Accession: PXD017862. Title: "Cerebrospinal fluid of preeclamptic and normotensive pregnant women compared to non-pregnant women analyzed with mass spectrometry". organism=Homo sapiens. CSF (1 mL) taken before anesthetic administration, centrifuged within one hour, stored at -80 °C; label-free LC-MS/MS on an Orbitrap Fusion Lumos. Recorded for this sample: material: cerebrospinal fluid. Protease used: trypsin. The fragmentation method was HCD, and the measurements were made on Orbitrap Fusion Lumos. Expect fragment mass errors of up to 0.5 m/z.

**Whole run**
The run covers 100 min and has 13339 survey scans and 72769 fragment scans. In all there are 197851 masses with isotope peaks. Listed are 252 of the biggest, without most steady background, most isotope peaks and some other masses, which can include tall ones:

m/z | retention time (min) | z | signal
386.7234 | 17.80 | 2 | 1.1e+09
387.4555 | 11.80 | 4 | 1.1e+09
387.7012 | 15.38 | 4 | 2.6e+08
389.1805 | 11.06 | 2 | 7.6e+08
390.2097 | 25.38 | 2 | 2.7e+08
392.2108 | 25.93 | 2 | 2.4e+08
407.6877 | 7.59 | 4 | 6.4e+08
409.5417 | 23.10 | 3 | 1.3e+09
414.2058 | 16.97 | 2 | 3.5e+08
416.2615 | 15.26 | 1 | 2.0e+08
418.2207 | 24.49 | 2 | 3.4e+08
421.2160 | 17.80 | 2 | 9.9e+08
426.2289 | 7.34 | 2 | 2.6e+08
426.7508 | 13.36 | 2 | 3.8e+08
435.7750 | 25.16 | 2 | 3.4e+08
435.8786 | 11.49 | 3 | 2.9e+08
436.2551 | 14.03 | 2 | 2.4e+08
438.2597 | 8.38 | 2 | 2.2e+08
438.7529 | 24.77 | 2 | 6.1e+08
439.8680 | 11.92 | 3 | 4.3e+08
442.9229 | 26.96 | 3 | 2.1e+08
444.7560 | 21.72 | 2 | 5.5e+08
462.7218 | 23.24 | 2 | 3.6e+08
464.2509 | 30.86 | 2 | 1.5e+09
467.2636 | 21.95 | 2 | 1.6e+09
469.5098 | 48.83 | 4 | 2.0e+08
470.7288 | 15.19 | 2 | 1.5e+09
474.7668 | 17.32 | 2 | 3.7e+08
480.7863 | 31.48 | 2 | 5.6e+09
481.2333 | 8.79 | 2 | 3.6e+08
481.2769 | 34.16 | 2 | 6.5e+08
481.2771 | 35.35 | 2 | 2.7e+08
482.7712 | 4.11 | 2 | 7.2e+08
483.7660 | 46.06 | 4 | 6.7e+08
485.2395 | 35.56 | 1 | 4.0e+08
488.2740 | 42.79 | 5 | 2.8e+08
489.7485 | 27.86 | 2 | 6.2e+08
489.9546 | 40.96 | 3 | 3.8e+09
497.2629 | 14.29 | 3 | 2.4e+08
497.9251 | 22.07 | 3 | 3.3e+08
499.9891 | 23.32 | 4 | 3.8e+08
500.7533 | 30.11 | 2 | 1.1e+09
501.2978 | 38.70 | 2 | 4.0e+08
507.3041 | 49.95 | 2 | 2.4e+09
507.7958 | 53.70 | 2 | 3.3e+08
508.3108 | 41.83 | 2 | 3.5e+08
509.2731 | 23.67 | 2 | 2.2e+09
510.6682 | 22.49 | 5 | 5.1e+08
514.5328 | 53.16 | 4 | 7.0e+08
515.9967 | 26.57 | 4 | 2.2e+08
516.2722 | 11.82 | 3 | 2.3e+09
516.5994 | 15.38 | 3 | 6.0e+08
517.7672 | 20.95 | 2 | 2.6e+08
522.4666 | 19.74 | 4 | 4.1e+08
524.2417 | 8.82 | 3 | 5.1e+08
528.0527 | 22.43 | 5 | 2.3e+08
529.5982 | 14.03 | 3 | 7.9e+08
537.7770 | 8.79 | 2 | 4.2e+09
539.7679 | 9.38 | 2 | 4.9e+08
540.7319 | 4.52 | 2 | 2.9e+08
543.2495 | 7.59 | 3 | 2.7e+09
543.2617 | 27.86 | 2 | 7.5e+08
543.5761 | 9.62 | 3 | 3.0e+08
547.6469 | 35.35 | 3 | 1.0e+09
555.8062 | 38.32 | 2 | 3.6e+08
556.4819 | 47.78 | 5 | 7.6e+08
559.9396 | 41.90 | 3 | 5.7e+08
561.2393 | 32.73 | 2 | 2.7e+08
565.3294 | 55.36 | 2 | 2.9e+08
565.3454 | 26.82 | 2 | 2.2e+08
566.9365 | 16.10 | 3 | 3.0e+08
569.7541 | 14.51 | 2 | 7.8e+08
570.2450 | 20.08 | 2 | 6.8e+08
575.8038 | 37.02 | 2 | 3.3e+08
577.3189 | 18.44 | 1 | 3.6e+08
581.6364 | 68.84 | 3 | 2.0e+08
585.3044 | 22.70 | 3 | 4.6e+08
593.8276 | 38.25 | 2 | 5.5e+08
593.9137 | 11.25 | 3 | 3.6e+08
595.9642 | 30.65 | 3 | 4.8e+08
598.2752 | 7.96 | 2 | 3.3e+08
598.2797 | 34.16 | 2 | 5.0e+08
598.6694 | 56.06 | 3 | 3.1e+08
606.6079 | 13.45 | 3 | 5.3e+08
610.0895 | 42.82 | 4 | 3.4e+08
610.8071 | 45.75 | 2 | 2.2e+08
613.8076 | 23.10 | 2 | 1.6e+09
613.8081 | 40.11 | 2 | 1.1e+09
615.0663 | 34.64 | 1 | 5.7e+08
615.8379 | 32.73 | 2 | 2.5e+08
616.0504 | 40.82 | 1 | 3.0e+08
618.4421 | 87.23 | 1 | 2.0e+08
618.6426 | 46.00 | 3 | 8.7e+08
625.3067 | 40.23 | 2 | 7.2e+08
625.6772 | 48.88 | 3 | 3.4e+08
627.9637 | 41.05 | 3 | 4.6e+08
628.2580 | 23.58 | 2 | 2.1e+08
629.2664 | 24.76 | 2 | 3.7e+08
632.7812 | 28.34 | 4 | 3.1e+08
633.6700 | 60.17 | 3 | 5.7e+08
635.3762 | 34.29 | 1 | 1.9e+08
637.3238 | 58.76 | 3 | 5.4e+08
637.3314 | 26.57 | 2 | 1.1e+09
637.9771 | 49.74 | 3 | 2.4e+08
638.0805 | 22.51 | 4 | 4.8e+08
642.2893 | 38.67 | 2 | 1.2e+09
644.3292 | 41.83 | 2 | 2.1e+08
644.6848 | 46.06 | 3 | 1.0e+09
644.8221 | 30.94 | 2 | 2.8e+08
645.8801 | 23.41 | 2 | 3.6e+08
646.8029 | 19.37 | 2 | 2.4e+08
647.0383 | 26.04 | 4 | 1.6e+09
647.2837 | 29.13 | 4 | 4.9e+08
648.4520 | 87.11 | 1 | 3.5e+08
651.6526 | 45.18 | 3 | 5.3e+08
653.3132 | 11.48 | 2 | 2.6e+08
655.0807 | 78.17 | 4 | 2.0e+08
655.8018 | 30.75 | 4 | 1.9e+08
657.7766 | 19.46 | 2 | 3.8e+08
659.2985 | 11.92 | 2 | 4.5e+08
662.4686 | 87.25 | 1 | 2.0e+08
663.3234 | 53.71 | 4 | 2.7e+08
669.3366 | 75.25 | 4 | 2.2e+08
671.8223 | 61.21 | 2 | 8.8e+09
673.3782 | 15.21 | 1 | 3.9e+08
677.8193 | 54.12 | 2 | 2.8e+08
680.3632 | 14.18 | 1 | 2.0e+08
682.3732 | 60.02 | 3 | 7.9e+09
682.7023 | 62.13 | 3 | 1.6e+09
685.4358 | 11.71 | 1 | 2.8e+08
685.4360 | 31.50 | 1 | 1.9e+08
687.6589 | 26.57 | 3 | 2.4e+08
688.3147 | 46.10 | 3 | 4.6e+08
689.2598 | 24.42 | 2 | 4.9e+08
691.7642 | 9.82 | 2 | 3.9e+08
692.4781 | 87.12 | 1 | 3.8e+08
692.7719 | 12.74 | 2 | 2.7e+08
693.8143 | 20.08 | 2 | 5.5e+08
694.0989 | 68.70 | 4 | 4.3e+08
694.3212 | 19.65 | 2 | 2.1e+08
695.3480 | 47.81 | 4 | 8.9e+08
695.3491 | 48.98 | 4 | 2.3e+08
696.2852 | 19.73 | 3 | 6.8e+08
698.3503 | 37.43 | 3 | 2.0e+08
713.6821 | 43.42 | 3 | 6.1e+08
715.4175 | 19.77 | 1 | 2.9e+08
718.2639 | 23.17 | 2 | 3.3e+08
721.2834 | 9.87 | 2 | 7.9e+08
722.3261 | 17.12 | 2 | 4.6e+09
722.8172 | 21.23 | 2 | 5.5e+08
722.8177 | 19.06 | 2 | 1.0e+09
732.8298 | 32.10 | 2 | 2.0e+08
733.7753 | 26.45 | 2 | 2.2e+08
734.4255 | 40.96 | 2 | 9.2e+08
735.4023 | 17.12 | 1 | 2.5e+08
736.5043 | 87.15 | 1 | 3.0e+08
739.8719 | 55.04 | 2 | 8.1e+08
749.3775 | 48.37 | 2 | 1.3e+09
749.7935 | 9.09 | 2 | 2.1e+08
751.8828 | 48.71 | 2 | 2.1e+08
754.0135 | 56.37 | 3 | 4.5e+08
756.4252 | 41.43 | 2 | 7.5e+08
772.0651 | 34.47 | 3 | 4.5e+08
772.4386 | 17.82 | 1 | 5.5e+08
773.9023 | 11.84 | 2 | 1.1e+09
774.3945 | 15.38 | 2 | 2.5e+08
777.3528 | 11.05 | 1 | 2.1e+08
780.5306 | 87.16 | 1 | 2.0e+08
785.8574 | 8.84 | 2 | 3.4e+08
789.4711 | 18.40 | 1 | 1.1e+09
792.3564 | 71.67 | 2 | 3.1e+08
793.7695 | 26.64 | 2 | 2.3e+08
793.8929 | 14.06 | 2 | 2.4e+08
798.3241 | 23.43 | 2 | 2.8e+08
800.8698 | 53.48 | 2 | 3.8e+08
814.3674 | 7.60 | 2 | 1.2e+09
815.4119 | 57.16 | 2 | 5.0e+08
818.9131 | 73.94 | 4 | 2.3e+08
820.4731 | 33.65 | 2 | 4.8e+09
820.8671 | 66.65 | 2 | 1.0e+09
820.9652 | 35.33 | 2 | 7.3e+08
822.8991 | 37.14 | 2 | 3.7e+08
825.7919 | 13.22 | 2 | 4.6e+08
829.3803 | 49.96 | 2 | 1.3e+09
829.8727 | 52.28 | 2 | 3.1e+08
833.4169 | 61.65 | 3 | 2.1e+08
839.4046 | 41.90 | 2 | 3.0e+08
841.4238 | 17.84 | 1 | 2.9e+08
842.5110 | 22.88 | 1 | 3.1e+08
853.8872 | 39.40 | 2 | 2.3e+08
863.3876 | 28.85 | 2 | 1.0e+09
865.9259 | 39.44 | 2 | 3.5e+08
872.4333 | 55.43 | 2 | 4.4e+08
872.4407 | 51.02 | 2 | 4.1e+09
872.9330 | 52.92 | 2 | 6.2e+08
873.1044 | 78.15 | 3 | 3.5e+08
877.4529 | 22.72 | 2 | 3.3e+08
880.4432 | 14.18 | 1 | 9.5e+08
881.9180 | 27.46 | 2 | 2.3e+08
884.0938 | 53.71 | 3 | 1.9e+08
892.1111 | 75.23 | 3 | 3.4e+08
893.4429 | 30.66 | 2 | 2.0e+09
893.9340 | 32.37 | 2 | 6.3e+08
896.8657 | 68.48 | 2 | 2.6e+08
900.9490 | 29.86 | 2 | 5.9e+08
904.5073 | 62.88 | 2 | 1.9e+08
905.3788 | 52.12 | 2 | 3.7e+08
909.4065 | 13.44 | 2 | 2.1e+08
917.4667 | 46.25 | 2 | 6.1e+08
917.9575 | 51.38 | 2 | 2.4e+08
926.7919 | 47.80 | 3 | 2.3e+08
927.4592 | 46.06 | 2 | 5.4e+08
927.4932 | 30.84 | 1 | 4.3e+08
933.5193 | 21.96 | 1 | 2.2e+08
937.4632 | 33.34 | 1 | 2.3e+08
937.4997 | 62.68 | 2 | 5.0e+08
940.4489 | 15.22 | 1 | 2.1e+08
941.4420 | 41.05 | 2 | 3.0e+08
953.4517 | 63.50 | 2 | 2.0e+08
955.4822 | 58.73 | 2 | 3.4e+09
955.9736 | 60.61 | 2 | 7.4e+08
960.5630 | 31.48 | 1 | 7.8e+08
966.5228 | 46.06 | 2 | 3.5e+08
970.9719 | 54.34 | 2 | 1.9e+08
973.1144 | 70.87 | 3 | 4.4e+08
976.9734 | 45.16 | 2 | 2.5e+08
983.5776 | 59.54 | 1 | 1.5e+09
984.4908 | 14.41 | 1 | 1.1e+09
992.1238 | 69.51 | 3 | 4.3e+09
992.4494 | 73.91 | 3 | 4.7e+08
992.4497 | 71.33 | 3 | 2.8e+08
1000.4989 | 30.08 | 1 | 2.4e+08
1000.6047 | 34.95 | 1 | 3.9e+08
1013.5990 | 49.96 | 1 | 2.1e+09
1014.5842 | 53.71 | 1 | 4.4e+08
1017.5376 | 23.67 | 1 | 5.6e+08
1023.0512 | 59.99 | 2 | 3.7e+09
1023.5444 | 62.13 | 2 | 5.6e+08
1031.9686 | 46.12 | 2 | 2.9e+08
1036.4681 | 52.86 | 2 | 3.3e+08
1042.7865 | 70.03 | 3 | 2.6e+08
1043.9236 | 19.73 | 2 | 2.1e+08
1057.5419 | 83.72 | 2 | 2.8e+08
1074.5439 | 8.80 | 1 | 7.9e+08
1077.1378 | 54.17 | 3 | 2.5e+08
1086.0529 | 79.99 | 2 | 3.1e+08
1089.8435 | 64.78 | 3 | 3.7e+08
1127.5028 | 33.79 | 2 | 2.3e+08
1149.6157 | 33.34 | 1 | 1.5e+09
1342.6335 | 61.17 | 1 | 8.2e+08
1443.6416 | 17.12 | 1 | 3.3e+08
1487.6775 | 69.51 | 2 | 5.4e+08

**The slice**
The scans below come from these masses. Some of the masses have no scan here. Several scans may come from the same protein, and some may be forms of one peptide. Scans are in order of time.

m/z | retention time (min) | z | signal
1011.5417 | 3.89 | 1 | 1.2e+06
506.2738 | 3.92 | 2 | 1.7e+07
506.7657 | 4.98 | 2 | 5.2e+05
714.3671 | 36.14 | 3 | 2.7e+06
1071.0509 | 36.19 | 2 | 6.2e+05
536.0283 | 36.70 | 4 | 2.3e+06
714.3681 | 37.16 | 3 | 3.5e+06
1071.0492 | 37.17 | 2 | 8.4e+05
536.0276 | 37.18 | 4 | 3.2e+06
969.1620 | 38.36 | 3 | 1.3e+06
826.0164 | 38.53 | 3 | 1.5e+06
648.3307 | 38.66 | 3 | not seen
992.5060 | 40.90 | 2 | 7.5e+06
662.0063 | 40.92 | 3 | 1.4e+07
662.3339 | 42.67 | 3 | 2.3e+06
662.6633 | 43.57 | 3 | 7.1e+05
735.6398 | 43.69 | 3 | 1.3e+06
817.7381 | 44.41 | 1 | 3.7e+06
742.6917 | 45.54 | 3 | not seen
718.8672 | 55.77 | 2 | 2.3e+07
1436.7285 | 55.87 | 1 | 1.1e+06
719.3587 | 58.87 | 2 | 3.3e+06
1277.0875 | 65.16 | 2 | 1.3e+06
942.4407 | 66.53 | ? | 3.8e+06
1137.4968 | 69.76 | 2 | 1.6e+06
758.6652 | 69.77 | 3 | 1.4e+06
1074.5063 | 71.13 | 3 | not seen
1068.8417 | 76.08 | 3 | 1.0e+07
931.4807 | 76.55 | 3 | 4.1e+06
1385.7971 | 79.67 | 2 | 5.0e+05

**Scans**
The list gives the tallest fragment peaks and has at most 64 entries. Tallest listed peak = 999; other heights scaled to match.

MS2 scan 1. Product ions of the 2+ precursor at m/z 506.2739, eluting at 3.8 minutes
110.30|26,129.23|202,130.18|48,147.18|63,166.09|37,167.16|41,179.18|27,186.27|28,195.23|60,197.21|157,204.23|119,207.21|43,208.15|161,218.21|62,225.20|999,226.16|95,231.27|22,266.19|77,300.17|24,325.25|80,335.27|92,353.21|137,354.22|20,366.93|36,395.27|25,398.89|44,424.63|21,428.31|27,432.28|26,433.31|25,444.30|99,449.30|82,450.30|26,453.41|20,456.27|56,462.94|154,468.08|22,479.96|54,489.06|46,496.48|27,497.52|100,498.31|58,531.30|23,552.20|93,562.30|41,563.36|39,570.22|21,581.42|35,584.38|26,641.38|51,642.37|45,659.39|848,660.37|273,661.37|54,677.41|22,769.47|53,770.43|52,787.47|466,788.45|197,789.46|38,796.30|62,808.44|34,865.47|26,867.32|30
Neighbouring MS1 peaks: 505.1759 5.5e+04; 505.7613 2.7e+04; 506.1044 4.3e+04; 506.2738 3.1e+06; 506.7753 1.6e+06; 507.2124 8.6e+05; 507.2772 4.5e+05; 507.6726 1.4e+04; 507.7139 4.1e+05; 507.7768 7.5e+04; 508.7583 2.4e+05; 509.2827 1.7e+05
Fragment annotation: y1 at 147.18, y2 at 204.23, y4 at 449.30, y5 at 562.30, y6 at 659.39, y7 at 787.47, y8++ at 462.94, b2 at 225.20, b3 at 353.21, b6 at 677.41, b7 at 808.44, b8 at 865.47, y1-H2O at 129.23, y2-H2O at 186.27, y6-H2O at 641.38, y7-H2O at 769.47, b2-H2O at 207.21, b2-NH3 at 208.15, a2 at 197.21, a3 at 325.25, y3 or b3-H2O at 335.27, prec-H2O++ at 497.52, b3 13C at 354.22, y7 13C at 788.45
Sequence: SHKPLNMGK
Match probability: 99%
Other candidates: nothing close
From: Complement C4-B (C4B, P0C0L5) (or a close relative)

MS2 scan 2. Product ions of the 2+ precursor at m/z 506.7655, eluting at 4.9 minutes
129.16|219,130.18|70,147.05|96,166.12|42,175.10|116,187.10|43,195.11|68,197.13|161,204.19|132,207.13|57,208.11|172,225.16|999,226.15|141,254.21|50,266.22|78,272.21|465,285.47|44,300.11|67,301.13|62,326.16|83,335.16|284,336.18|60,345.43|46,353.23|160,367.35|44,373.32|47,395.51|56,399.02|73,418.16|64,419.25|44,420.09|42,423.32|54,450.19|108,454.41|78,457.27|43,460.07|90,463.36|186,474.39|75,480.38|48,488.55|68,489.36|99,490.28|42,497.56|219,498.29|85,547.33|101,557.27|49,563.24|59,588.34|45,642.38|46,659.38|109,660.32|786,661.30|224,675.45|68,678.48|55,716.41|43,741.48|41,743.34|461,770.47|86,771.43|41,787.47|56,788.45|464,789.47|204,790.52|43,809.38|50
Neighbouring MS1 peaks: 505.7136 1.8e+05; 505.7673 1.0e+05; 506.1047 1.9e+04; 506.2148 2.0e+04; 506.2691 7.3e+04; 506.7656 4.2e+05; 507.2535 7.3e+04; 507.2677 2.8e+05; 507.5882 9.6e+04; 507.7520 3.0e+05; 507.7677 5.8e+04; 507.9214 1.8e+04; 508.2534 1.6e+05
Compared with scan 1, this peptide measures about 0.98 Da heavier. The peaks in common include that scan's b2, b3, y1, y2 and y8++.
Fragment annotation: y1 at 147.05, y2 at 204.19, y6 at 660.32, y7 at 788.45, y8++ at 463.36, b2 at 225.16, b3 at 353.23, b6 at 678.48, b7 at 809.38, y1-H2O at 129.16, y2-NH3 at 187.10, b2-H2O at 207.13, b2-NH3 at 208.11, a2 at 197.13, y3 or b3-H2O at 335.16, y4 or b4 at 450.19, prec-H2O++ at 497.56, y7 13C at 789.47
Sequence: SHKPLN(+0.98)MGK
Match probability: 95%
Other candidates: nothing close
From: Complement C4-B (C4B, P0C0L5) (or a close relative)

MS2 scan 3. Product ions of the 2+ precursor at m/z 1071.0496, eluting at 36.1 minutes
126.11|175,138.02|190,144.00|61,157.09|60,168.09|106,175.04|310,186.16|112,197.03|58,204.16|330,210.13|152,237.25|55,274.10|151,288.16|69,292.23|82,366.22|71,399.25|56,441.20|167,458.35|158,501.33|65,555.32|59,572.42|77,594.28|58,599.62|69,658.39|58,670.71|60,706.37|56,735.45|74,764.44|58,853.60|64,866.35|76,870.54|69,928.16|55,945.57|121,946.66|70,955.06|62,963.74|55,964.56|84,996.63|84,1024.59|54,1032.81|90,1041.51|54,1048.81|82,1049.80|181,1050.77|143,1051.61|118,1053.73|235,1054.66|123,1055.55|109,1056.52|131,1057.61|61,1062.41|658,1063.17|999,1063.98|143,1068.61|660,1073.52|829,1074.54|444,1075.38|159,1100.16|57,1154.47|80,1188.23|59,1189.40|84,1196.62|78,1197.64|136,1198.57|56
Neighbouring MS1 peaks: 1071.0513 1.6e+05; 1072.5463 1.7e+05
Fragment annotation: y1 at 175.04, y4 at 458.35, y5 at 572.42, y6 at 735.45, y8 at 945.57, y9 at 1073.52, y16++ at 964.56, b9 at 1068.61, b10 at 1196.62, y1-H2O at 157.09, y4-NH3 at 441.20, y5-NH3 at 555.32, y9-NH3 at 1056.52, b2-NH3 at 197.03, b5-NH3 at 594.28, b6-H2O at 706.37, a2 at 186.16, prec-H2O++ at 1062.41, y8 13C at 946.66, y9-NH3 13C at 1057.61, y9 13C at 1074.54
Sequence: RGHLFLQTDQPIYNPGQ(+0.98)R
Match probability: 85%
Other candidates: other (prob. 15%)
From: Complement C4-B (C4B, P0C0L5) (or a close relative)

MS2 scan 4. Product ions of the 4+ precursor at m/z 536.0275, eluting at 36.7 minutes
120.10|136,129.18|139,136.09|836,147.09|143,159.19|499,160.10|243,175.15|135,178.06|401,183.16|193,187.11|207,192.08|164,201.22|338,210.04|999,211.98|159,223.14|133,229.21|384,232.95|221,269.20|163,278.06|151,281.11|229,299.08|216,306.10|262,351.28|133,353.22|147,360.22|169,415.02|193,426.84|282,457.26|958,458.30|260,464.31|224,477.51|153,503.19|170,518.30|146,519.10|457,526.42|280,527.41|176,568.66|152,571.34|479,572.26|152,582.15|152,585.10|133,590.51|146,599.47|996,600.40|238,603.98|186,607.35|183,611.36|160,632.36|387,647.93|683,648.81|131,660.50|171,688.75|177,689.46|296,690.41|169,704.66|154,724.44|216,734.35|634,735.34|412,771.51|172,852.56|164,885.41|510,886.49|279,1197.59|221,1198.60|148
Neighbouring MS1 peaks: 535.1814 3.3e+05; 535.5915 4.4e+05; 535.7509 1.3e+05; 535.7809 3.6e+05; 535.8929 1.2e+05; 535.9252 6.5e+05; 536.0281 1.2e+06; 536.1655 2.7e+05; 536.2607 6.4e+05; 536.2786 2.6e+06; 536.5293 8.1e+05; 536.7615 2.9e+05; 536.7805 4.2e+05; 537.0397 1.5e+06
Fragment annotation: y1 at 175.15, y3 at 360.22, y4 at 457.26, y4++ at 229.21, y5 at 571.34, y6 at 734.35, b3 at 351.28, b4 at 464.31, b4++ at 232.95, b5 at 611.36, b5++ at 306.10, b6 at 724.44, b7 at 852.56, b8++ at 477.51, b10 at 1197.59, b10++ at 599.47, b11++ at 647.93, b12++ at 704.66, b10-H2O++ at 590.51, a1 at 129.18, imm. F at 120.10, imm. Y at 136.09, y4 13C at 458.30, y5 13C at 572.26, b10 13C at 1198.60
Sequence: RGHLFLQTDQ(+0.98)PIYNPGQR
Match probability: 80%
Other candidates: RGHLFLQ(+0.98)TDQPIYNPGQR (prob. 10%)
These differ only in where the modification sits.
From: Complement C4-B (C4B, P0C0L5) (or a close relative)

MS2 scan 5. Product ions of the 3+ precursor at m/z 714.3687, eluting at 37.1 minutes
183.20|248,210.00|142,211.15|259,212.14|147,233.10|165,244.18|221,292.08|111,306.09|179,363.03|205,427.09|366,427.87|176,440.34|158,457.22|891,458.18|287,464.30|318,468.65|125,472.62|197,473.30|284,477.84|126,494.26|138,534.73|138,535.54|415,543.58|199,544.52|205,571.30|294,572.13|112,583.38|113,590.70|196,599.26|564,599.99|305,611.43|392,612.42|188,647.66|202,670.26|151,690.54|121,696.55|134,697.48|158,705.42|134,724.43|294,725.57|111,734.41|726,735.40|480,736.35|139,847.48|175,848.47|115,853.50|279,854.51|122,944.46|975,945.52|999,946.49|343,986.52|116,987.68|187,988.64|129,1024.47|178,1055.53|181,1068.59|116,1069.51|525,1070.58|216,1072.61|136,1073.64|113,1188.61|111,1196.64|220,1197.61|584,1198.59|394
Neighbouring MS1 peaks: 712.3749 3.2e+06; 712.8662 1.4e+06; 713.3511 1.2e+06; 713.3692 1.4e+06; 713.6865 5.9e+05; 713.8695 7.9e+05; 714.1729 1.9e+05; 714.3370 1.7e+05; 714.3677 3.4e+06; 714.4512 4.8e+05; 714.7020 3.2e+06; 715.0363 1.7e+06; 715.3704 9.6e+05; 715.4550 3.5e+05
Fragment annotation: y4 at 457.22, y5 at 571.30, y6 at 734.41, y7 at 847.48, y8 at 944.46, y9 at 1072.61, b4 at 464.30, b5 at 611.43, b5++ at 306.09, b6 at 724.43, b7 at 853.50, b8++ at 477.84, b9 at 1069.51, b9++ at 535.54, b10 at 1197.61, b10++ at 599.26, y9-NH3 at 1055.53, a5 at 583.38, y4 13C at 458.18, y5 13C at 572.13, b5 13C at 612.42, b6 13C at 725.57, y7 13C at 848.47, b7 13C at 854.51, b9 13C at 1070.58, y9 13C at 1073.64, b10 13C at 1198.59
Sequence: RGHLFLQ(+0.98)TDQPIYNPGQR
Match probability: 90%
Other candidates: RGHLFLQTDQ(+0.98)PIYNPGQR (prob. 5%)
These differ only in where the modification sits.
From: Complement C4-B (C4B, P0C0L5) (or a close relative)

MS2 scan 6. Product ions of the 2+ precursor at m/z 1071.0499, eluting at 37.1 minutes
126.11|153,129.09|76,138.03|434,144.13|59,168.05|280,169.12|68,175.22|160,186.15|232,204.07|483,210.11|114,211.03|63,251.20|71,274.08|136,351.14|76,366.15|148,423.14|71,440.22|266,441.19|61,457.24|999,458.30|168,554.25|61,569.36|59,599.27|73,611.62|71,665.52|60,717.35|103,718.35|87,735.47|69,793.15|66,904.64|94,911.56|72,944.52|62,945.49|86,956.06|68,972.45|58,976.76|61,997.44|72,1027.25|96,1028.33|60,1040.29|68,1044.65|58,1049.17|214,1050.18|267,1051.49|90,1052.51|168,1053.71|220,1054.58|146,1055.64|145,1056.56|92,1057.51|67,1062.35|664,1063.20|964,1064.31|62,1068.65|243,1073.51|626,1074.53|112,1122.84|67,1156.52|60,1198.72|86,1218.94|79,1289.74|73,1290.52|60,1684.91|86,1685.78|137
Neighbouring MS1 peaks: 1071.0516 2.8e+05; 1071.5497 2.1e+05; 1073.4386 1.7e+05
Fragment annotation: y1 at 175.22, y4 at 457.24, y6 at 735.47, y8 at 945.49, y9 at 1073.51, y11 at 1289.74, b3 at 351.14, b5 at 611.62, b9 at 1068.65, b14 at 1684.91, y4-NH3 at 440.22, y5-H2O at 554.25, y6-H2O at 717.35, b9-NH3 at 1051.49, a1 at 129.09, a2 at 186.15, prec-H2O++ at 1062.35, y4-NH3 13C at 441.19, y4 13C at 458.30, y9 13C at 1074.53
Sequence: RGHLFLQTDQPIYN(+0.98)PGQR
Match probability: 30%
Other candidates: RGHLFLQTDQ(+0.98)PIYNPGQR (prob. 25%); RGHLFLQTDQPIYNPGQ(+0.98)R (prob. 25%); other (prob. 20%)
These differ only in where the modification sits.
From: Complement C4-B (C4B, P0C0L5) (or a close relative)

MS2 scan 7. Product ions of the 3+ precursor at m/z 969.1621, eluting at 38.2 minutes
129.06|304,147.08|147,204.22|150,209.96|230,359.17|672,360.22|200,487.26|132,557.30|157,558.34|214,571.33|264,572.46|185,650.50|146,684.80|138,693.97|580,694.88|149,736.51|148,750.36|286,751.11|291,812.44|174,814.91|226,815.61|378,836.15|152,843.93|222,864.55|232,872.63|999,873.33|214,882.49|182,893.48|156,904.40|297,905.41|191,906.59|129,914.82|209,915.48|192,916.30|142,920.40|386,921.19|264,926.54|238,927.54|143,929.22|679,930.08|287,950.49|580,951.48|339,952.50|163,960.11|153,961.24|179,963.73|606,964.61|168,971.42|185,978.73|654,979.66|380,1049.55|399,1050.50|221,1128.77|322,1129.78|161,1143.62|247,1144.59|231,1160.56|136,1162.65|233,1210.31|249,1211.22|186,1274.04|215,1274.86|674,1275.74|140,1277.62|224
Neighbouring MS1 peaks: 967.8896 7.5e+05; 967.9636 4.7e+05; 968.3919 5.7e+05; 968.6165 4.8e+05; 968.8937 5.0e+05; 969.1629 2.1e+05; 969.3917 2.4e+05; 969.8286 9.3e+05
Fragment annotation: y1 at 147.08, y3 at 359.17, y4 at 487.26, y5 at 650.50, y8 at 893.48, y9 at 950.49, y10 at 1049.55, y11 at 1162.65, y12 at 1277.62, b12 at 1143.62, b14++ at 693.97, b15++ at 750.36, b16++ at 814.91, b17++ at 872.63, b18++ at 929.22, b19++ at 978.73, b23++ at 1128.77, b24++ at 1210.31, b25++ at 1274.04, a1 or y1-H2O at 129.06, y3 13C at 360.22, y9 13C at 951.48, y10 13C at 1050.50
Sequence: RKPIAGGGGFSDKDLEDIVGGGEYKPDK
Match probability: 90%
Other candidates: nothing close
From: CD99 antigen-like protein 2 (CD99L2, Q8TCZ2)

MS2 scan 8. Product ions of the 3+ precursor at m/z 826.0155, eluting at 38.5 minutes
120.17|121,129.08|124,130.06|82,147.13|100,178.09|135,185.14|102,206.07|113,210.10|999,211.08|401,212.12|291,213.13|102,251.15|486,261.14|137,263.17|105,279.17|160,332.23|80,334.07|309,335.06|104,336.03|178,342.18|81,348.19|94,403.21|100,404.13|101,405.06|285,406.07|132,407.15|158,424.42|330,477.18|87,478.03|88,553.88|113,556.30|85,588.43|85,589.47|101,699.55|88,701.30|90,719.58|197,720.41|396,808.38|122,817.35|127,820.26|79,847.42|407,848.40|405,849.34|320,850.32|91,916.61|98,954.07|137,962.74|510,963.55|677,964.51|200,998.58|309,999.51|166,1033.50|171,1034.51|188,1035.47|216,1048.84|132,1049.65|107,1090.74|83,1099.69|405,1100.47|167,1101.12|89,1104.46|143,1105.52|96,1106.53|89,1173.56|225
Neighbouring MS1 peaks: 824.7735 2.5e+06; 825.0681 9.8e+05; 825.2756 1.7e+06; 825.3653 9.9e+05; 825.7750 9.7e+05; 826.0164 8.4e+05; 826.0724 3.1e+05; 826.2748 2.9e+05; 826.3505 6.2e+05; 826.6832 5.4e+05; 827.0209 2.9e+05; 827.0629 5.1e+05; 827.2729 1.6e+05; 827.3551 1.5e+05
Fragment annotation: y1 at 147.13, y2 at 261.14, y3 at 348.19, y4 at 477.18, y16++ at 962.74, y17++ at 998.58, y18++ at 1048.84, y19++ at 1099.69, b2 at 279.17, y1-H2O at 129.08, y16-H2O++ at 954.07, a2 at 251.15, prec-H2O+++ at 820.26, imm. F at 120.17
Sequence: MFTTAPDQ(+0.98)VDKEDEDFQ(+0.98)ESNK
Match probability: 65%
Other candidates: other (prob. 35%)
From: Ceruloplasmin (CP, P00450), if the peptide is right

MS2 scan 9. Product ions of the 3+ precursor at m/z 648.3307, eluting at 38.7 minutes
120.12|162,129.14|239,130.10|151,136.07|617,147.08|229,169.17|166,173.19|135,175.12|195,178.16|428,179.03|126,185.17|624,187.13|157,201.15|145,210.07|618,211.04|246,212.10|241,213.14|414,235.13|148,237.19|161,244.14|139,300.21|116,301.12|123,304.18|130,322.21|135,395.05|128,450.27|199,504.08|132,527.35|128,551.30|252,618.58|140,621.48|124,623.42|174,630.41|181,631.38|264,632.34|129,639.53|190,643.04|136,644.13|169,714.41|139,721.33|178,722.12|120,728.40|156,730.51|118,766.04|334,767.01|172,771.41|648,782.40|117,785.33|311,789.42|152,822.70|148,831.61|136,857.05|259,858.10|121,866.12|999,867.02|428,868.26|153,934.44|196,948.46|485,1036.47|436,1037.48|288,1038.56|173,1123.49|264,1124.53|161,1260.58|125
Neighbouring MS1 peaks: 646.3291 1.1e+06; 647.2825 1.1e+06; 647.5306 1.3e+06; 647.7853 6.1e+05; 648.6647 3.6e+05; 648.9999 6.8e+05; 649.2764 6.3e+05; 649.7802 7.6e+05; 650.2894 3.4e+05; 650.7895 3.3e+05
Fragment annotation: y1 at 175.12, y6 at 721.33, y9 at 1036.47, y10 at 1123.49, y11 at 1260.58, y13++ at 730.51, y14++ at 766.04, y15++ at 822.70, y16++ at 866.12, b2 at 213.14, b3 at 300.21, b15++ at 771.41, y16-H2O++ at 857.05, a2 at 185.17, imm. F at 120.12, y9 13C at 1037.48, y10 13C at 1124.53
Sequence: VLSIAQAHSPAFSCEQVR
Match probability: 99%
Other candidates: nothing close
From: Monocyte differentiation antigen CD14 (CD14, P08571)

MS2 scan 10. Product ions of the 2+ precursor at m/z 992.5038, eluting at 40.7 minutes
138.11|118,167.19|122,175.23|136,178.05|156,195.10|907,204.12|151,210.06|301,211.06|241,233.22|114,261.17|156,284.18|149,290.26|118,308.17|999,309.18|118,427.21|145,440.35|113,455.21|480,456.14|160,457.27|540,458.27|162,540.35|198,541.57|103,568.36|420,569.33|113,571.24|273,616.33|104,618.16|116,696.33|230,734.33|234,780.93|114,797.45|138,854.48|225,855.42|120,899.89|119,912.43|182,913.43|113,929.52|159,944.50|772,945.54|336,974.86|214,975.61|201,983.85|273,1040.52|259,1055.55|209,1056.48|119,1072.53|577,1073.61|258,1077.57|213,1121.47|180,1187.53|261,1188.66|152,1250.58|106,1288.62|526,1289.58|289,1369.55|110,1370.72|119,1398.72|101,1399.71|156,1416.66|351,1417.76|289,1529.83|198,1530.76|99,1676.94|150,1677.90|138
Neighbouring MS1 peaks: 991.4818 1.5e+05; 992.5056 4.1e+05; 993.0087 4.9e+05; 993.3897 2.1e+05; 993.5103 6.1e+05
Against scan 5, this peptide measures about 157.09 Da lighter. The peaks in common include that scan's y4, y5, y6, y8 and y9. Moved by the same mass: scan 5's b7 to 696.33 (b6 here), b9 to 912.43 (b8 here), b10 to 1040.52 (b9 here).
Fragment annotation: y1 at 175.23, y4 at 457.27, y5 at 571.24, y6 at 734.33, y8 at 944.50, y9 at 1072.53, y10 at 1187.53, y11 at 1288.62, y12 at 1416.66, y13 at 1529.83, y14 at 1676.94, b2 at 195.10, b3 at 308.17, b4 at 455.21, b5 at 568.36, b6 at 696.33, b7 at 797.45, b8 at 912.43, b9 at 1040.52, b11 at 1250.58, y9-NH3 at 1055.55, y12-H2O at 1398.72, y12-NH3 at 1399.71, b2-NH3 at 178.05, b3-H2O at 290.26, a2 at 167.19, a4 at 427.21, a5 at 540.35, b4 13C at 456.14, y4 13C at 458.27, b5 13C at 569.33, b8 13C at 913.43, y8 13C at 945.54, y9-NH3 13C at 1056.48, y9 13C at 1073.61, y10 13C at 1188.66, y11 13C at 1289.58, y12 13C at 1417.76, y13 13C at 1530.76, y14 13C at 1677.90
Sequence: GHLFLQTDQPIYNPGQR
Match probability: 99%
Other candidates: nothing close
From: Complement C4-B (C4B, P0C0L5) (or a close relative)

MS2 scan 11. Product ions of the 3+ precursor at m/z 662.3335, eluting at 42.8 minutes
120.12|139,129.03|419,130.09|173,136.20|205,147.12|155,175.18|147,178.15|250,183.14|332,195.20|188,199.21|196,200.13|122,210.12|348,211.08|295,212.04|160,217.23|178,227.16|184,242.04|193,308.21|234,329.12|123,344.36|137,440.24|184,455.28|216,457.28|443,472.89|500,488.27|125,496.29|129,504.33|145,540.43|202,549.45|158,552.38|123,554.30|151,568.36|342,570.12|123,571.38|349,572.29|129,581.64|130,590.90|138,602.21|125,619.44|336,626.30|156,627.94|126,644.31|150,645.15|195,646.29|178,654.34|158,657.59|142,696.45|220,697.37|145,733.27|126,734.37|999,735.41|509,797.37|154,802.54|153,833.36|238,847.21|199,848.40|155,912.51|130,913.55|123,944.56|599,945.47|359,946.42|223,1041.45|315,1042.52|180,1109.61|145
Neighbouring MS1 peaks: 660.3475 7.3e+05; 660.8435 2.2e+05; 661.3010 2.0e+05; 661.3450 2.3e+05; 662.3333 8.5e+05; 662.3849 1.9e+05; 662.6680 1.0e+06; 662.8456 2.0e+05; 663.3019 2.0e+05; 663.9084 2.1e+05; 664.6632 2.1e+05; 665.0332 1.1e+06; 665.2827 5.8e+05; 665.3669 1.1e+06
Against scan 10, the neutral mass is about 0.99 Da heavier. The peaks in common include scan 10's b6, b7, b8, y1, y4, y5, y6 and y8.
Fragment annotation: y1 at 175.18, y4 at 457.28, y5 at 571.38, y6 at 734.37, y8 at 944.56, y8++ at 472.89, b2 at 195.20, b3 at 308.21, b4 at 455.28, b5 at 568.36, b6 at 696.45, b7 at 797.37, b8 at 912.51, b9 at 1041.45, b10++ at 570.12, b11++ at 626.30, y4-NH3 at 440.24, y5-NH3 at 554.30, imm. F at 120.12, imm. Y at 136.20, y5 13C at 572.29, y6 13C at 735.41, y8 13C at 945.47, b9 13C at 1042.52
Sequence: GHLFLQTDQ(+0.98)PIYNPGQR
Match probability: 75%
Other candidates: GHLFLQ(+0.98)TDQPIYNPGQR (prob. 20%)
These differ only in where the modification sits.
From: Complement C4-B (C4B, P0C0L5) (or a close relative)

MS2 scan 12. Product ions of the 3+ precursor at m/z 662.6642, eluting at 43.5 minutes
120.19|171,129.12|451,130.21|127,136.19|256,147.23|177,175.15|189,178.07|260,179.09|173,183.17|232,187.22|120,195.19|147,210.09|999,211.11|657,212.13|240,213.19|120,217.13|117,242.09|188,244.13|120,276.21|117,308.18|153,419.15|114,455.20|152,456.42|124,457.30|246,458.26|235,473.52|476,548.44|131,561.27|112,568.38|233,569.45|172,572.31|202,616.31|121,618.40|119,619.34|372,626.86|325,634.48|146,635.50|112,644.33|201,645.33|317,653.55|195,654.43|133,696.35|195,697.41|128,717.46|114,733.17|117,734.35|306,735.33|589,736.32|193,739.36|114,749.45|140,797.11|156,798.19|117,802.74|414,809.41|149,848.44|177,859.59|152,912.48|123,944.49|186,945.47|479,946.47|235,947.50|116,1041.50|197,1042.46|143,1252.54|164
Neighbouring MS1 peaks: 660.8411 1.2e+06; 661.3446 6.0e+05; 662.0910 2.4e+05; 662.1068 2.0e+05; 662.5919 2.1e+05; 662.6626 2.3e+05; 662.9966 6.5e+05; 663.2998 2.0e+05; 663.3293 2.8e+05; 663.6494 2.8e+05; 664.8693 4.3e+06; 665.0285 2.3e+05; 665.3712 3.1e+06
Fragment annotation: y1 at 175.15, y4 at 458.26, y5 at 572.31, y6 at 735.33, y7 at 848.44, y8 at 945.47, y8++ at 473.52, y11++ at 645.33, b2 at 195.19, b3 at 308.18, b4 at 455.20, b5 at 568.38, b8++ at 457.30, b9 at 1041.50, imm. F at 120.19, imm. Y at 136.19, y6 13C at 736.32, y8 13C at 946.47, b9 13C at 1042.46
Sequence: GHLFLQ(+0.98)TDQPIYNPGQ(+0.98)R
Match probability: 35%
Other candidates: GHLFLQTDQ(+0.98)PIYNPGQ(+0.98)R (prob. 25%); GHLFLQTDQ(+0.98)PIYN(+0.98)PGQR (prob. 20%); GHLFLQTDQPIYNPGQ(+0.98)R as its M+1 isotope (prob. 10%)
From: Complement C4-B (C4B, P0C0L5) (or a close relative)

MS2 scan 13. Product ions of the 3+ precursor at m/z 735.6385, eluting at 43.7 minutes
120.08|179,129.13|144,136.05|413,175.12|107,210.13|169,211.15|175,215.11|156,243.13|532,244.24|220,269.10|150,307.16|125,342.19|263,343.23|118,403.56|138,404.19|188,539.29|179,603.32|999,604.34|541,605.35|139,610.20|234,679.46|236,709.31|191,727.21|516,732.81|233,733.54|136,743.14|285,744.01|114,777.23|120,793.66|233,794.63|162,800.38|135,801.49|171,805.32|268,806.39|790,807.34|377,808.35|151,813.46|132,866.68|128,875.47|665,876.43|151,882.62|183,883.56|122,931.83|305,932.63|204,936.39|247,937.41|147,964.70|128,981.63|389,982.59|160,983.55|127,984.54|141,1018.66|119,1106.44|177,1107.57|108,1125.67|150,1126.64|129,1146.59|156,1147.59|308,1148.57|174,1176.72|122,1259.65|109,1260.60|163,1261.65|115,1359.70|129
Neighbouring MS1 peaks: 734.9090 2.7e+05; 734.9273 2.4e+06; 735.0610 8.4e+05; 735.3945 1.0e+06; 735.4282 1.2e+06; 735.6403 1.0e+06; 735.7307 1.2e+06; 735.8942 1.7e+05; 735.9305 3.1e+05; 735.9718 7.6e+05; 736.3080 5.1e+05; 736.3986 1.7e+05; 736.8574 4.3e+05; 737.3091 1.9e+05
Fragment annotation: y2 at 307.16, y4 at 539.29, y6 at 709.31, y7 at 806.39, y10 at 1106.44, b2 at 269.10, b7 at 805.32, b8 at 936.39, y1-H2O at 129.13, b16-H2O++ at 875.47, b14++ or a7 at 777.23, imm. F at 120.08, imm. Y at 136.05, y7 13C at 807.34, b8 13C at 937.41, y10 13C at 1107.57
Sequence: MHSMNGFMYGNQ(+0.98)PGLTMC(+57.02)K
Match probability: 50%
Other candidates: MHSMNGFMYGN(+0.98)QPGLTMC(+57.02)K (prob. 40%)
These differ only in where the modification sits.
From: Ceruloplasmin (CP, P00450)

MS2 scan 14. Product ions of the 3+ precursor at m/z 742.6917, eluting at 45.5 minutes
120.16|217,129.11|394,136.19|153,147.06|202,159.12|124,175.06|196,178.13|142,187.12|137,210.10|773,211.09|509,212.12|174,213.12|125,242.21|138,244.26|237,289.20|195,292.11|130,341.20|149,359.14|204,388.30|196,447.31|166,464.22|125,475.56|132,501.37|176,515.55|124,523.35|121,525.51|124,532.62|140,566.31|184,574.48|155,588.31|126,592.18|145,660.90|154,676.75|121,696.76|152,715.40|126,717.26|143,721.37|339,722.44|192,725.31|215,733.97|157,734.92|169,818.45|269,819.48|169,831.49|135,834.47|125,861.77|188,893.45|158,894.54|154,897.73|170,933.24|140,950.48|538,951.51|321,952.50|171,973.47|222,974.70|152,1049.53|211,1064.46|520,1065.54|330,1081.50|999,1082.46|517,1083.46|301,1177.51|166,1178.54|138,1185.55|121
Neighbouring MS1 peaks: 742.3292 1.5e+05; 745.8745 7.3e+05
Compared with scan 7, the neutral mass is about 679.41 Da lighter. Shared peaks include that scan's y1, y3, y8, y9 and y10. Moved by the same mass, divided by the ion's charge: scan 7's b12 to 464.22 (b5 here), b17++ to 532.62 (b10++ here).
Fragment annotation: y1 at 147.06, y3 at 359.14, y8 at 893.45, y8++ at 447.31, y9 at 950.48, y10 at 1049.53, y10++ at 525.51, b5 at 464.22, b6 at 592.18, b10 at 1064.46, b10++ at 532.62, b11 at 1177.51, y1-H2O at 129.11, y3-H2O at 341.20, b15-H2O++ at 715.40, imm. F at 120.16, imm. Y at 136.19, y9 13C at 951.51, b10 13C at 1065.54, b11 13C at 1178.54
Sequence: GGFSDKDLEDIVGGGEYKPDK
Match probability: 99%
Other candidates: nothing close
From: CD99 antigen-like protein 2 (CD99L2, Q8TCZ2)

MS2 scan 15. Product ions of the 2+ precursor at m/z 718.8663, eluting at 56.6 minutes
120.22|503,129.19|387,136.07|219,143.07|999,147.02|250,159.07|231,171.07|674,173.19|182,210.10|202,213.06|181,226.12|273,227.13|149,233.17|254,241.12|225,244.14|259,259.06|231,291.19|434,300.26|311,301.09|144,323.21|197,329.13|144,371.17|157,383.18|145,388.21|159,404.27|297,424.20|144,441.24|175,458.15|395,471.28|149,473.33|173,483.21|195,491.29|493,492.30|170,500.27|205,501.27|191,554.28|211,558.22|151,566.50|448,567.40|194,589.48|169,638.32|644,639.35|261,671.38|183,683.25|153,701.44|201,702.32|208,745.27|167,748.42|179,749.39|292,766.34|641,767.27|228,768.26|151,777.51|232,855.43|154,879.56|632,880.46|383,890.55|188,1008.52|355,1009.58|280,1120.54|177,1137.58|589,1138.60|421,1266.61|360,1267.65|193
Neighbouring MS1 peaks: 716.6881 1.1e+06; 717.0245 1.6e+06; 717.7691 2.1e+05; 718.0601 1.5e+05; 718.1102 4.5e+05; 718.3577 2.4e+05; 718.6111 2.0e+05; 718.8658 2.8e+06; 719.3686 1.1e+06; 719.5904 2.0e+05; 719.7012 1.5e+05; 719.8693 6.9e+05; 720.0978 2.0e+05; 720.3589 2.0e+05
Fragment annotation: y1 at 147.02, y3 at 291.19, y4 at 404.27, y5 at 491.29, y6 at 638.32, y7 at 766.34, y8 at 879.56, y9 at 1008.52, y10 at 1137.58, y11 at 1266.61, b2 at 171.07, b3 at 300.26, b5 at 558.22, b6 at 671.38, y1-H2O at 129.19, y5-H2O at 473.33, y7-H2O at 748.42, y7-NH3 at 749.39, y10-NH3 at 1120.54, a2 at 143.07, imm. F at 120.22, y5 13C at 492.30, y6 13C at 639.35, y7 13C at 767.27, y8 13C at 880.46, y9 13C at 1009.58, y10 13C at 1138.60, y11 13C at 1267.65
Sequence: GLEEELQFSLGSK
Match probability: 99%
Other candidates: nothing close
From: Complement C4-B (C4B, P0C0L5) (or a close relative)

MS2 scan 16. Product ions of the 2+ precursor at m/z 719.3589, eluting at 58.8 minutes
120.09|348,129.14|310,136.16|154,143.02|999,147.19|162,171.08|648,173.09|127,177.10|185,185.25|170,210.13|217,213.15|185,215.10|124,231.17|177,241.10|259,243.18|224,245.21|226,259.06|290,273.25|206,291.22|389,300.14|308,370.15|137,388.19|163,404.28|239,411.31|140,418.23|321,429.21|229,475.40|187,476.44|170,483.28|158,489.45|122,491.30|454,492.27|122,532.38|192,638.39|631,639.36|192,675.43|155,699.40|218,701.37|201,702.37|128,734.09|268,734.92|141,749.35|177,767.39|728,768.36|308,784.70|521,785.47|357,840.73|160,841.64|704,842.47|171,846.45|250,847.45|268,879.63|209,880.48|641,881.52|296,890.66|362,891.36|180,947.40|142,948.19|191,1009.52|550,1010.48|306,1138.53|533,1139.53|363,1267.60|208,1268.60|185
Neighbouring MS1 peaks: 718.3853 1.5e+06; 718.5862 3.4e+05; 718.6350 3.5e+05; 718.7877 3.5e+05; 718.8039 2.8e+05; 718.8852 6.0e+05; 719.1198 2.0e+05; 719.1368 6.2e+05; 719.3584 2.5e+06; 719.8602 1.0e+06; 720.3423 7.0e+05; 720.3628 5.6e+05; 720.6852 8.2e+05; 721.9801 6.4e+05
Relative to scan 15, this peptide measures about 0.99 Da heavier. Shared peaks include scan 15's b2, b3, y1, y3, y4, y5 and y6.
Fragment annotation: y1 at 147.19, y3 at 291.22, y4 at 404.28, y5 at 491.30, y6 at 638.39, y7 at 767.39, y8 at 880.48, y9 at 1009.52, y10 at 1138.53, y11 at 1267.60, b2 at 171.08, b3 at 300.14, b4 at 429.21, b8 at 947.40, y1-H2O at 129.14, y3-H2O at 273.25, y7-H2O at 749.35, b4-H2O at 411.31, a2 at 143.02, imm. F at 120.09, y5 13C at 492.27, y6 13C at 639.36, y7 13C at 768.36, y8 13C at 881.52, y9 13C at 1010.48, y10 13C at 1139.53, y11 13C at 1268.60
Sequence: GLEEELQ(+0.98)FSLGSK
Match probability: 98%
Other candidates: nothing close
From: Complement C4-B (C4B, P0C0L5) (or a close relative)

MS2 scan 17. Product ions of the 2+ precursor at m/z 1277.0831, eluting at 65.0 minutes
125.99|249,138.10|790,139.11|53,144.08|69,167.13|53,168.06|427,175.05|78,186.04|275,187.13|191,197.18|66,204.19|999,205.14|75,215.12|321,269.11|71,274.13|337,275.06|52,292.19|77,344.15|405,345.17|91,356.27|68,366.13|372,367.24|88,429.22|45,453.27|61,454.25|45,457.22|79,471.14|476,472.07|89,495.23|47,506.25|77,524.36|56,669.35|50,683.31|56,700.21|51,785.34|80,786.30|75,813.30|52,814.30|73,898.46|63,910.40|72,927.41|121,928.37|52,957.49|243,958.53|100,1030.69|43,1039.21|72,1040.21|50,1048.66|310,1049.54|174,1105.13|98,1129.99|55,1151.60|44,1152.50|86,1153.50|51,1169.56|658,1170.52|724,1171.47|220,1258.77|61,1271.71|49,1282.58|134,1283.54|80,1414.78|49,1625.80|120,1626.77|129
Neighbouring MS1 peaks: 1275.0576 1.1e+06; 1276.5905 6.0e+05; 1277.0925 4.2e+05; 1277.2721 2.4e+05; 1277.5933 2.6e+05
Fragment annotation: y1 at 175.05, y2 at 274.13, y4 at 524.36, y6 at 785.34, y8 at 957.49, y10 at 1169.56, y11 at 1282.58, y14 at 1625.80, y14++ at 813.30, y19++ at 1048.66, y20++ at 1105.13, b2 at 215.12, b3 at 344.15, b4 at 457.22, b9 at 927.41, y4-H2O at 506.25, y10-H2O at 1151.60, y10-NH3 at 1152.50, b2-H2O at 197.18, b9-NH3 at 910.40, a4 at 429.22, b9 13C at 928.37, y8 13C at 958.53, y10-NH3 13C at 1153.50, y11 13C at 1283.54, y14 13C at 1626.77
Sequence: TLEIPGNSDPN(+0.98)MIPDGDFNSYVR as its M+1 isotope
Match probability: 85%
Other candidates: other (prob. 15%)
From: Complement C4-B (C4B, P0C0L5) (or a close relative)

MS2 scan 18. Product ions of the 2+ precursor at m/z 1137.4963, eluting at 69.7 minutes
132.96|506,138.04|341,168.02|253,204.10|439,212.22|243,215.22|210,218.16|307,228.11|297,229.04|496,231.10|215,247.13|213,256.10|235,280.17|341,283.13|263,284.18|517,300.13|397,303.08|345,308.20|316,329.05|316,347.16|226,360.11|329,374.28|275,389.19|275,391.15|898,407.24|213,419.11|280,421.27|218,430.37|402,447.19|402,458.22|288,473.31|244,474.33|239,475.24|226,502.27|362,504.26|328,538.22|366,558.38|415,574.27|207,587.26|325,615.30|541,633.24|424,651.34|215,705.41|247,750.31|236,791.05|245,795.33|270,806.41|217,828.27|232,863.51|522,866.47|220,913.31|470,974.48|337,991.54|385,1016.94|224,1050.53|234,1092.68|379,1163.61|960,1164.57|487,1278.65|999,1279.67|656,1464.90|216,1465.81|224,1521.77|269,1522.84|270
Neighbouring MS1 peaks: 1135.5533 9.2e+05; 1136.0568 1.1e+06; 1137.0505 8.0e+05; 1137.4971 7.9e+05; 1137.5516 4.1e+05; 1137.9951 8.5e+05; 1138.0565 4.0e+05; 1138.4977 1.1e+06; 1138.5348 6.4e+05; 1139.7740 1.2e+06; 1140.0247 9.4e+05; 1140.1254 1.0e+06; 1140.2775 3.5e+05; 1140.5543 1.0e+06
Fragment annotation: y2 at 247.13, y3 at 407.24, y7 at 750.31, y8 at 913.31, b3 at 303.08, b4 at 374.28, b5 at 502.27, b6 at 615.30, b9 at 991.54, y2-H2O at 229.04, y3-H2O at 389.19, y5-H2O at 574.27, b9-NH3 at 974.48, a6 at 587.26
Sequence: AAC(+57.02)AQLNDFLQEYGTQGC(+57.02)Q(+0.98)V
Match probability: 90%
Other candidates: nothing close
From: Complement C4-B (C4B, P0C0L5) (or a close relative)

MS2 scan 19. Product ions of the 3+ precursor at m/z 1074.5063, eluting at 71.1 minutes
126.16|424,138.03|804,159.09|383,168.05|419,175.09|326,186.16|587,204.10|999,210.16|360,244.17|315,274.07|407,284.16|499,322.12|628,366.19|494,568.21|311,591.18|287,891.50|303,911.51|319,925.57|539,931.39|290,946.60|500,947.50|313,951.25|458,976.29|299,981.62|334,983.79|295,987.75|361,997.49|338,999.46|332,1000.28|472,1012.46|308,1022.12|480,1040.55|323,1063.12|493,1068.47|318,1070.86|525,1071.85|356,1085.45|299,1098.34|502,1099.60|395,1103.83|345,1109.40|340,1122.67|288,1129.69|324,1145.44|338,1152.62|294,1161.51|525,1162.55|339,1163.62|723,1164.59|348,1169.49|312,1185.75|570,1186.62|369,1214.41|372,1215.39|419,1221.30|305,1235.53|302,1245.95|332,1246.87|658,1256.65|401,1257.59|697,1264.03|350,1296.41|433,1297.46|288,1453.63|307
Fragment annotation: y2 at 322.12, y4 at 568.21, y7 at 911.51, y9 at 1099.60, y11 at 1257.59, y13 at 1453.63, y20++ at 1161.51, y22++ at 1246.87, y23++ at 1296.41, y26+++ at 983.79, b3 at 274.07, y20-H2O++ at 1152.62, y1 or b2 at 175.09, prec-H2O+++ at 1068.47
Sequence: SSVDELVGIDYSLM(+15.99)KDPVASTSN(+0.98)LDMDFR
Match probability: 70%
Other candidates: SSVDELVGIDYSLM(+15.99)KDPVASTSNLDMDFR as its M+1 isotope (prob. 10%); other (prob. 20%)
Either deamidation, or the instrument picked a heavier isotope.
From: Phospholipid transfer protein (PLTP, P55058), if the peptide is right

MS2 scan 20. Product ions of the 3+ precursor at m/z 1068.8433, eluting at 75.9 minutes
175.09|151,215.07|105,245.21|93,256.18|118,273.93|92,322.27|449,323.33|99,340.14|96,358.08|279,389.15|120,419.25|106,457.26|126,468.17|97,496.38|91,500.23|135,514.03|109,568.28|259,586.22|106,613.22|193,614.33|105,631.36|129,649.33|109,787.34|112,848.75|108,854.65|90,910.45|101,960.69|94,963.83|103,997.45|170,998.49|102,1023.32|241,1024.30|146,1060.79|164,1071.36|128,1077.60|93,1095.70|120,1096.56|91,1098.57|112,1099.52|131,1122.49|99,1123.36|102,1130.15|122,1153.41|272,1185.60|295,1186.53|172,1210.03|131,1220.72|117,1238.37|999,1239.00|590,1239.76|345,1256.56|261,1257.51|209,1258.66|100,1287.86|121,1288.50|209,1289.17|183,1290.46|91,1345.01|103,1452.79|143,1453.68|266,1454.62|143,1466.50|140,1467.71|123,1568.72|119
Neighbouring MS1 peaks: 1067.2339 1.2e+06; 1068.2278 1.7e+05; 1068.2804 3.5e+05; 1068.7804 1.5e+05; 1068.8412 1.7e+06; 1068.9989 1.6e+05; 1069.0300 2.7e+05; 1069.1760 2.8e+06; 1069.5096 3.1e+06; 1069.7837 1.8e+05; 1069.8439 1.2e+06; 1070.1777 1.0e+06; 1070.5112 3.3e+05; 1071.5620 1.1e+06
Fragment annotation: y2 at 322.27, y4 at 568.28, y7 at 910.45, y8 at 997.45, y9 at 1098.57, y10 at 1185.60, y11 at 1256.56, y13 at 1452.79, y15++ at 848.75, y20++ at 1153.41, y21++ at 1210.03, y22++ at 1238.37, y23++ at 1287.86, y26++ at 1466.50, b4 at 389.15, b6 at 631.36, b8 at 787.34, y3-H2O at 419.25, b3-H2O at 256.18, b5-H2O at 500.23, b6-H2O at 613.22, y1 or b2 at 175.09, y19++ or b21-H2O++ at 1095.70, y8 13C at 998.49, y10 13C at 1186.53, y11 13C at 1257.51
Sequence: SSVDELVGIDYSLMKDPVASTSNLDMDFR
Match probability: 99%
Other candidates: nothing close
From: Phospholipid transfer protein (PLTP, P55058)

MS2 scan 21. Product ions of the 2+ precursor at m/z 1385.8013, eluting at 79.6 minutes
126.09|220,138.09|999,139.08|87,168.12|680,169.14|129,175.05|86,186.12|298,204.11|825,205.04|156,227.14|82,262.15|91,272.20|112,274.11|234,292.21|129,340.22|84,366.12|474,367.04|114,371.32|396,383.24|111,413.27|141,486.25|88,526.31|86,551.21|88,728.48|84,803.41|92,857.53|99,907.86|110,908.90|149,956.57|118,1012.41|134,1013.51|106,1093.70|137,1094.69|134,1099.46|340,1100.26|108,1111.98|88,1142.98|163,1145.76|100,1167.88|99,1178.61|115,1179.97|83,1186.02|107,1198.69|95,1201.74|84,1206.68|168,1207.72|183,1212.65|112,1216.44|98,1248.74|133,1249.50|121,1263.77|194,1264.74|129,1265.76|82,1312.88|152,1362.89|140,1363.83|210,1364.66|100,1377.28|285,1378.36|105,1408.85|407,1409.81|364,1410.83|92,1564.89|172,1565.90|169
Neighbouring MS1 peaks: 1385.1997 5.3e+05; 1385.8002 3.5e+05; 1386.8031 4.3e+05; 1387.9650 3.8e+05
Fragment annotation: y1 at 175.05, y2 at 272.20, y3 at 371.32, y4 at 486.25, y6 at 728.48, y11 at 1198.69, y13 at 1408.85, y15 at 1564.89, y21++ at 1099.46, y23++ at 1216.44, b2 at 227.14, b3 at 340.22, b8 at 857.53, b9 at 956.57, b10 at 1093.70, b11 at 1206.68, b12 at 1263.77, b13 at 1362.89, b12 13C at 1264.74, y13 13C at 1409.81, y15 13C at 1565.90
Sequence: LLLFSPSVVHLGVPLSVGVQLQ(+0.98)DVPR
Match probability: 90%
Other candidates: LLLFSPSVVHLGVPLSVGVQ(+0.98)LQDVPR (prob. 10%)
These differ only in where the modification sits.
From: Complement C4-B (C4B, P0C0L5) (or a close relative)

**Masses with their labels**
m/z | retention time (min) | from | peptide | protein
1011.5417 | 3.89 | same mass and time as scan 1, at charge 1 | SHKPLNMGK | C4B (or a close relative)
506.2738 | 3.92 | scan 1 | SHKPLNMGK | C4B (or a close relative)
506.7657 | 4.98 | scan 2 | SHKPLN(+0.98)MGK | C4B (or a close relative)
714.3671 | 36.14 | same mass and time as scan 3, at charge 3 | RGHLFLQTDQPIYNPGQ(+0.98)R | C4B (or a close relative)
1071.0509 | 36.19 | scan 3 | RGHLFLQTDQPIYNPGQ(+0.98)R | C4B (or a close relative)
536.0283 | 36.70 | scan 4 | RGHLFLQTDQ(+0.98)PIYNPGQR (site uncertain) | C4B (or a close relative)
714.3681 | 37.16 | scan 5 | RGHLFLQ(+0.98)TDQPIYNPGQR (site uncertain) | C4B (or a close relative)
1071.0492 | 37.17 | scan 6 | RGHLFLQTDQPIYN(+0.98)PGQR (site uncertain) | C4B (or a close relative)
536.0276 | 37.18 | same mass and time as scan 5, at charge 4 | RGHLFLQ(+0.98)TDQPIYNPGQR (site uncertain) | C4B (or a close relative)
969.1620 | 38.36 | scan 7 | RKPIAGGGGFSDKDLEDIVGGGEYKPDK | CD99L2
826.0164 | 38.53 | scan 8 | MFTTAPDQ(+0.98)VDKEDEDFQ(+0.98)ESNK (uncertain) | CP, if the peptide is right
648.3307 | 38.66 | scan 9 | VLSIAQAHSPAFSCEQVR | CD14
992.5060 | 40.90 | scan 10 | GHLFLQTDQPIYNPGQR | C4B (or a close relative)
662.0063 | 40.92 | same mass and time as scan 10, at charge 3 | GHLFLQTDQPIYNPGQR | C4B (or a close relative)
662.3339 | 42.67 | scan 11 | GHLFLQTDQ(+0.98)PIYNPGQR (site uncertain) | C4B (or a close relative)
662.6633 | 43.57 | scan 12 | GHLFLQ(+0.98)TDQPIYNPGQ(+0.98)R (modification uncertain) | C4B (or a close relative)
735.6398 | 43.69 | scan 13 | MHSMNGFMYGNQ(+0.98)PGLTMC(+57.02)K (site uncertain) | CP
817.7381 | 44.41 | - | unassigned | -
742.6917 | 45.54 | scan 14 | GGFSDKDLEDIVGGGEYKPDK | CD99L2
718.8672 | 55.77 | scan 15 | GLEEELQFSLGSK | C4B (or a close relative)
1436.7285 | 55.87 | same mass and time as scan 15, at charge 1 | GLEEELQFSLGSK | C4B (or a close relative)
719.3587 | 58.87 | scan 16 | GLEEELQ(+0.98)FSLGSK | C4B (or a close relative)
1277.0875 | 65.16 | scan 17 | TLEIPGNSDPN(+0.98)MIPDGDFNSYVR as its M+1 isotope | C4B (or a close relative)
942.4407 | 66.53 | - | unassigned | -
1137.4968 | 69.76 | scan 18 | AAC(+57.02)AQLNDFLQEYGTQGC(+57.02)Q(+0.98)V | C4B (or a close relative)
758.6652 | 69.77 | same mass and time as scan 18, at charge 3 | AAC(+57.02)AQLNDFLQEYGTQGC(+57.02)Q(+0.98)V | C4B (or a close relative)
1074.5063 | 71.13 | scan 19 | SSVDELVGIDYSLM(+15.99)KDPVASTSN(+0.98)LDMDFR (uncertain) | PLTP, if the peptide is right
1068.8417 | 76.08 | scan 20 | SSVDELVGIDYSLMKDPVASTSNLDMDFR | PLTP
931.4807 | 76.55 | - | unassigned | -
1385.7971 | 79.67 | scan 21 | LLLFSPSVVHLGVPLSVGVQLQ(+0.98)DVPR (site uncertain) | C4B (or a close relative)

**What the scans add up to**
- Scans 1, 2, 3, 4, 5, 6, 10, 11, 12, 15, 16, 17, 18 and 21: 7 peptides of Complement C4-B (C4B, P0C0L5). These scans cover residues 23-48, 138-155, 615-623, 957-979, 1353-1365 and 1725-1744 of its 1744 residues. Each could also come from a close relative.
- Scans 7 and 14: 2 peptides of CD99 antigen-like protein 2 (CD99L2, Q8TCZ2). These scans cover residues 136-163 of its 262 residues.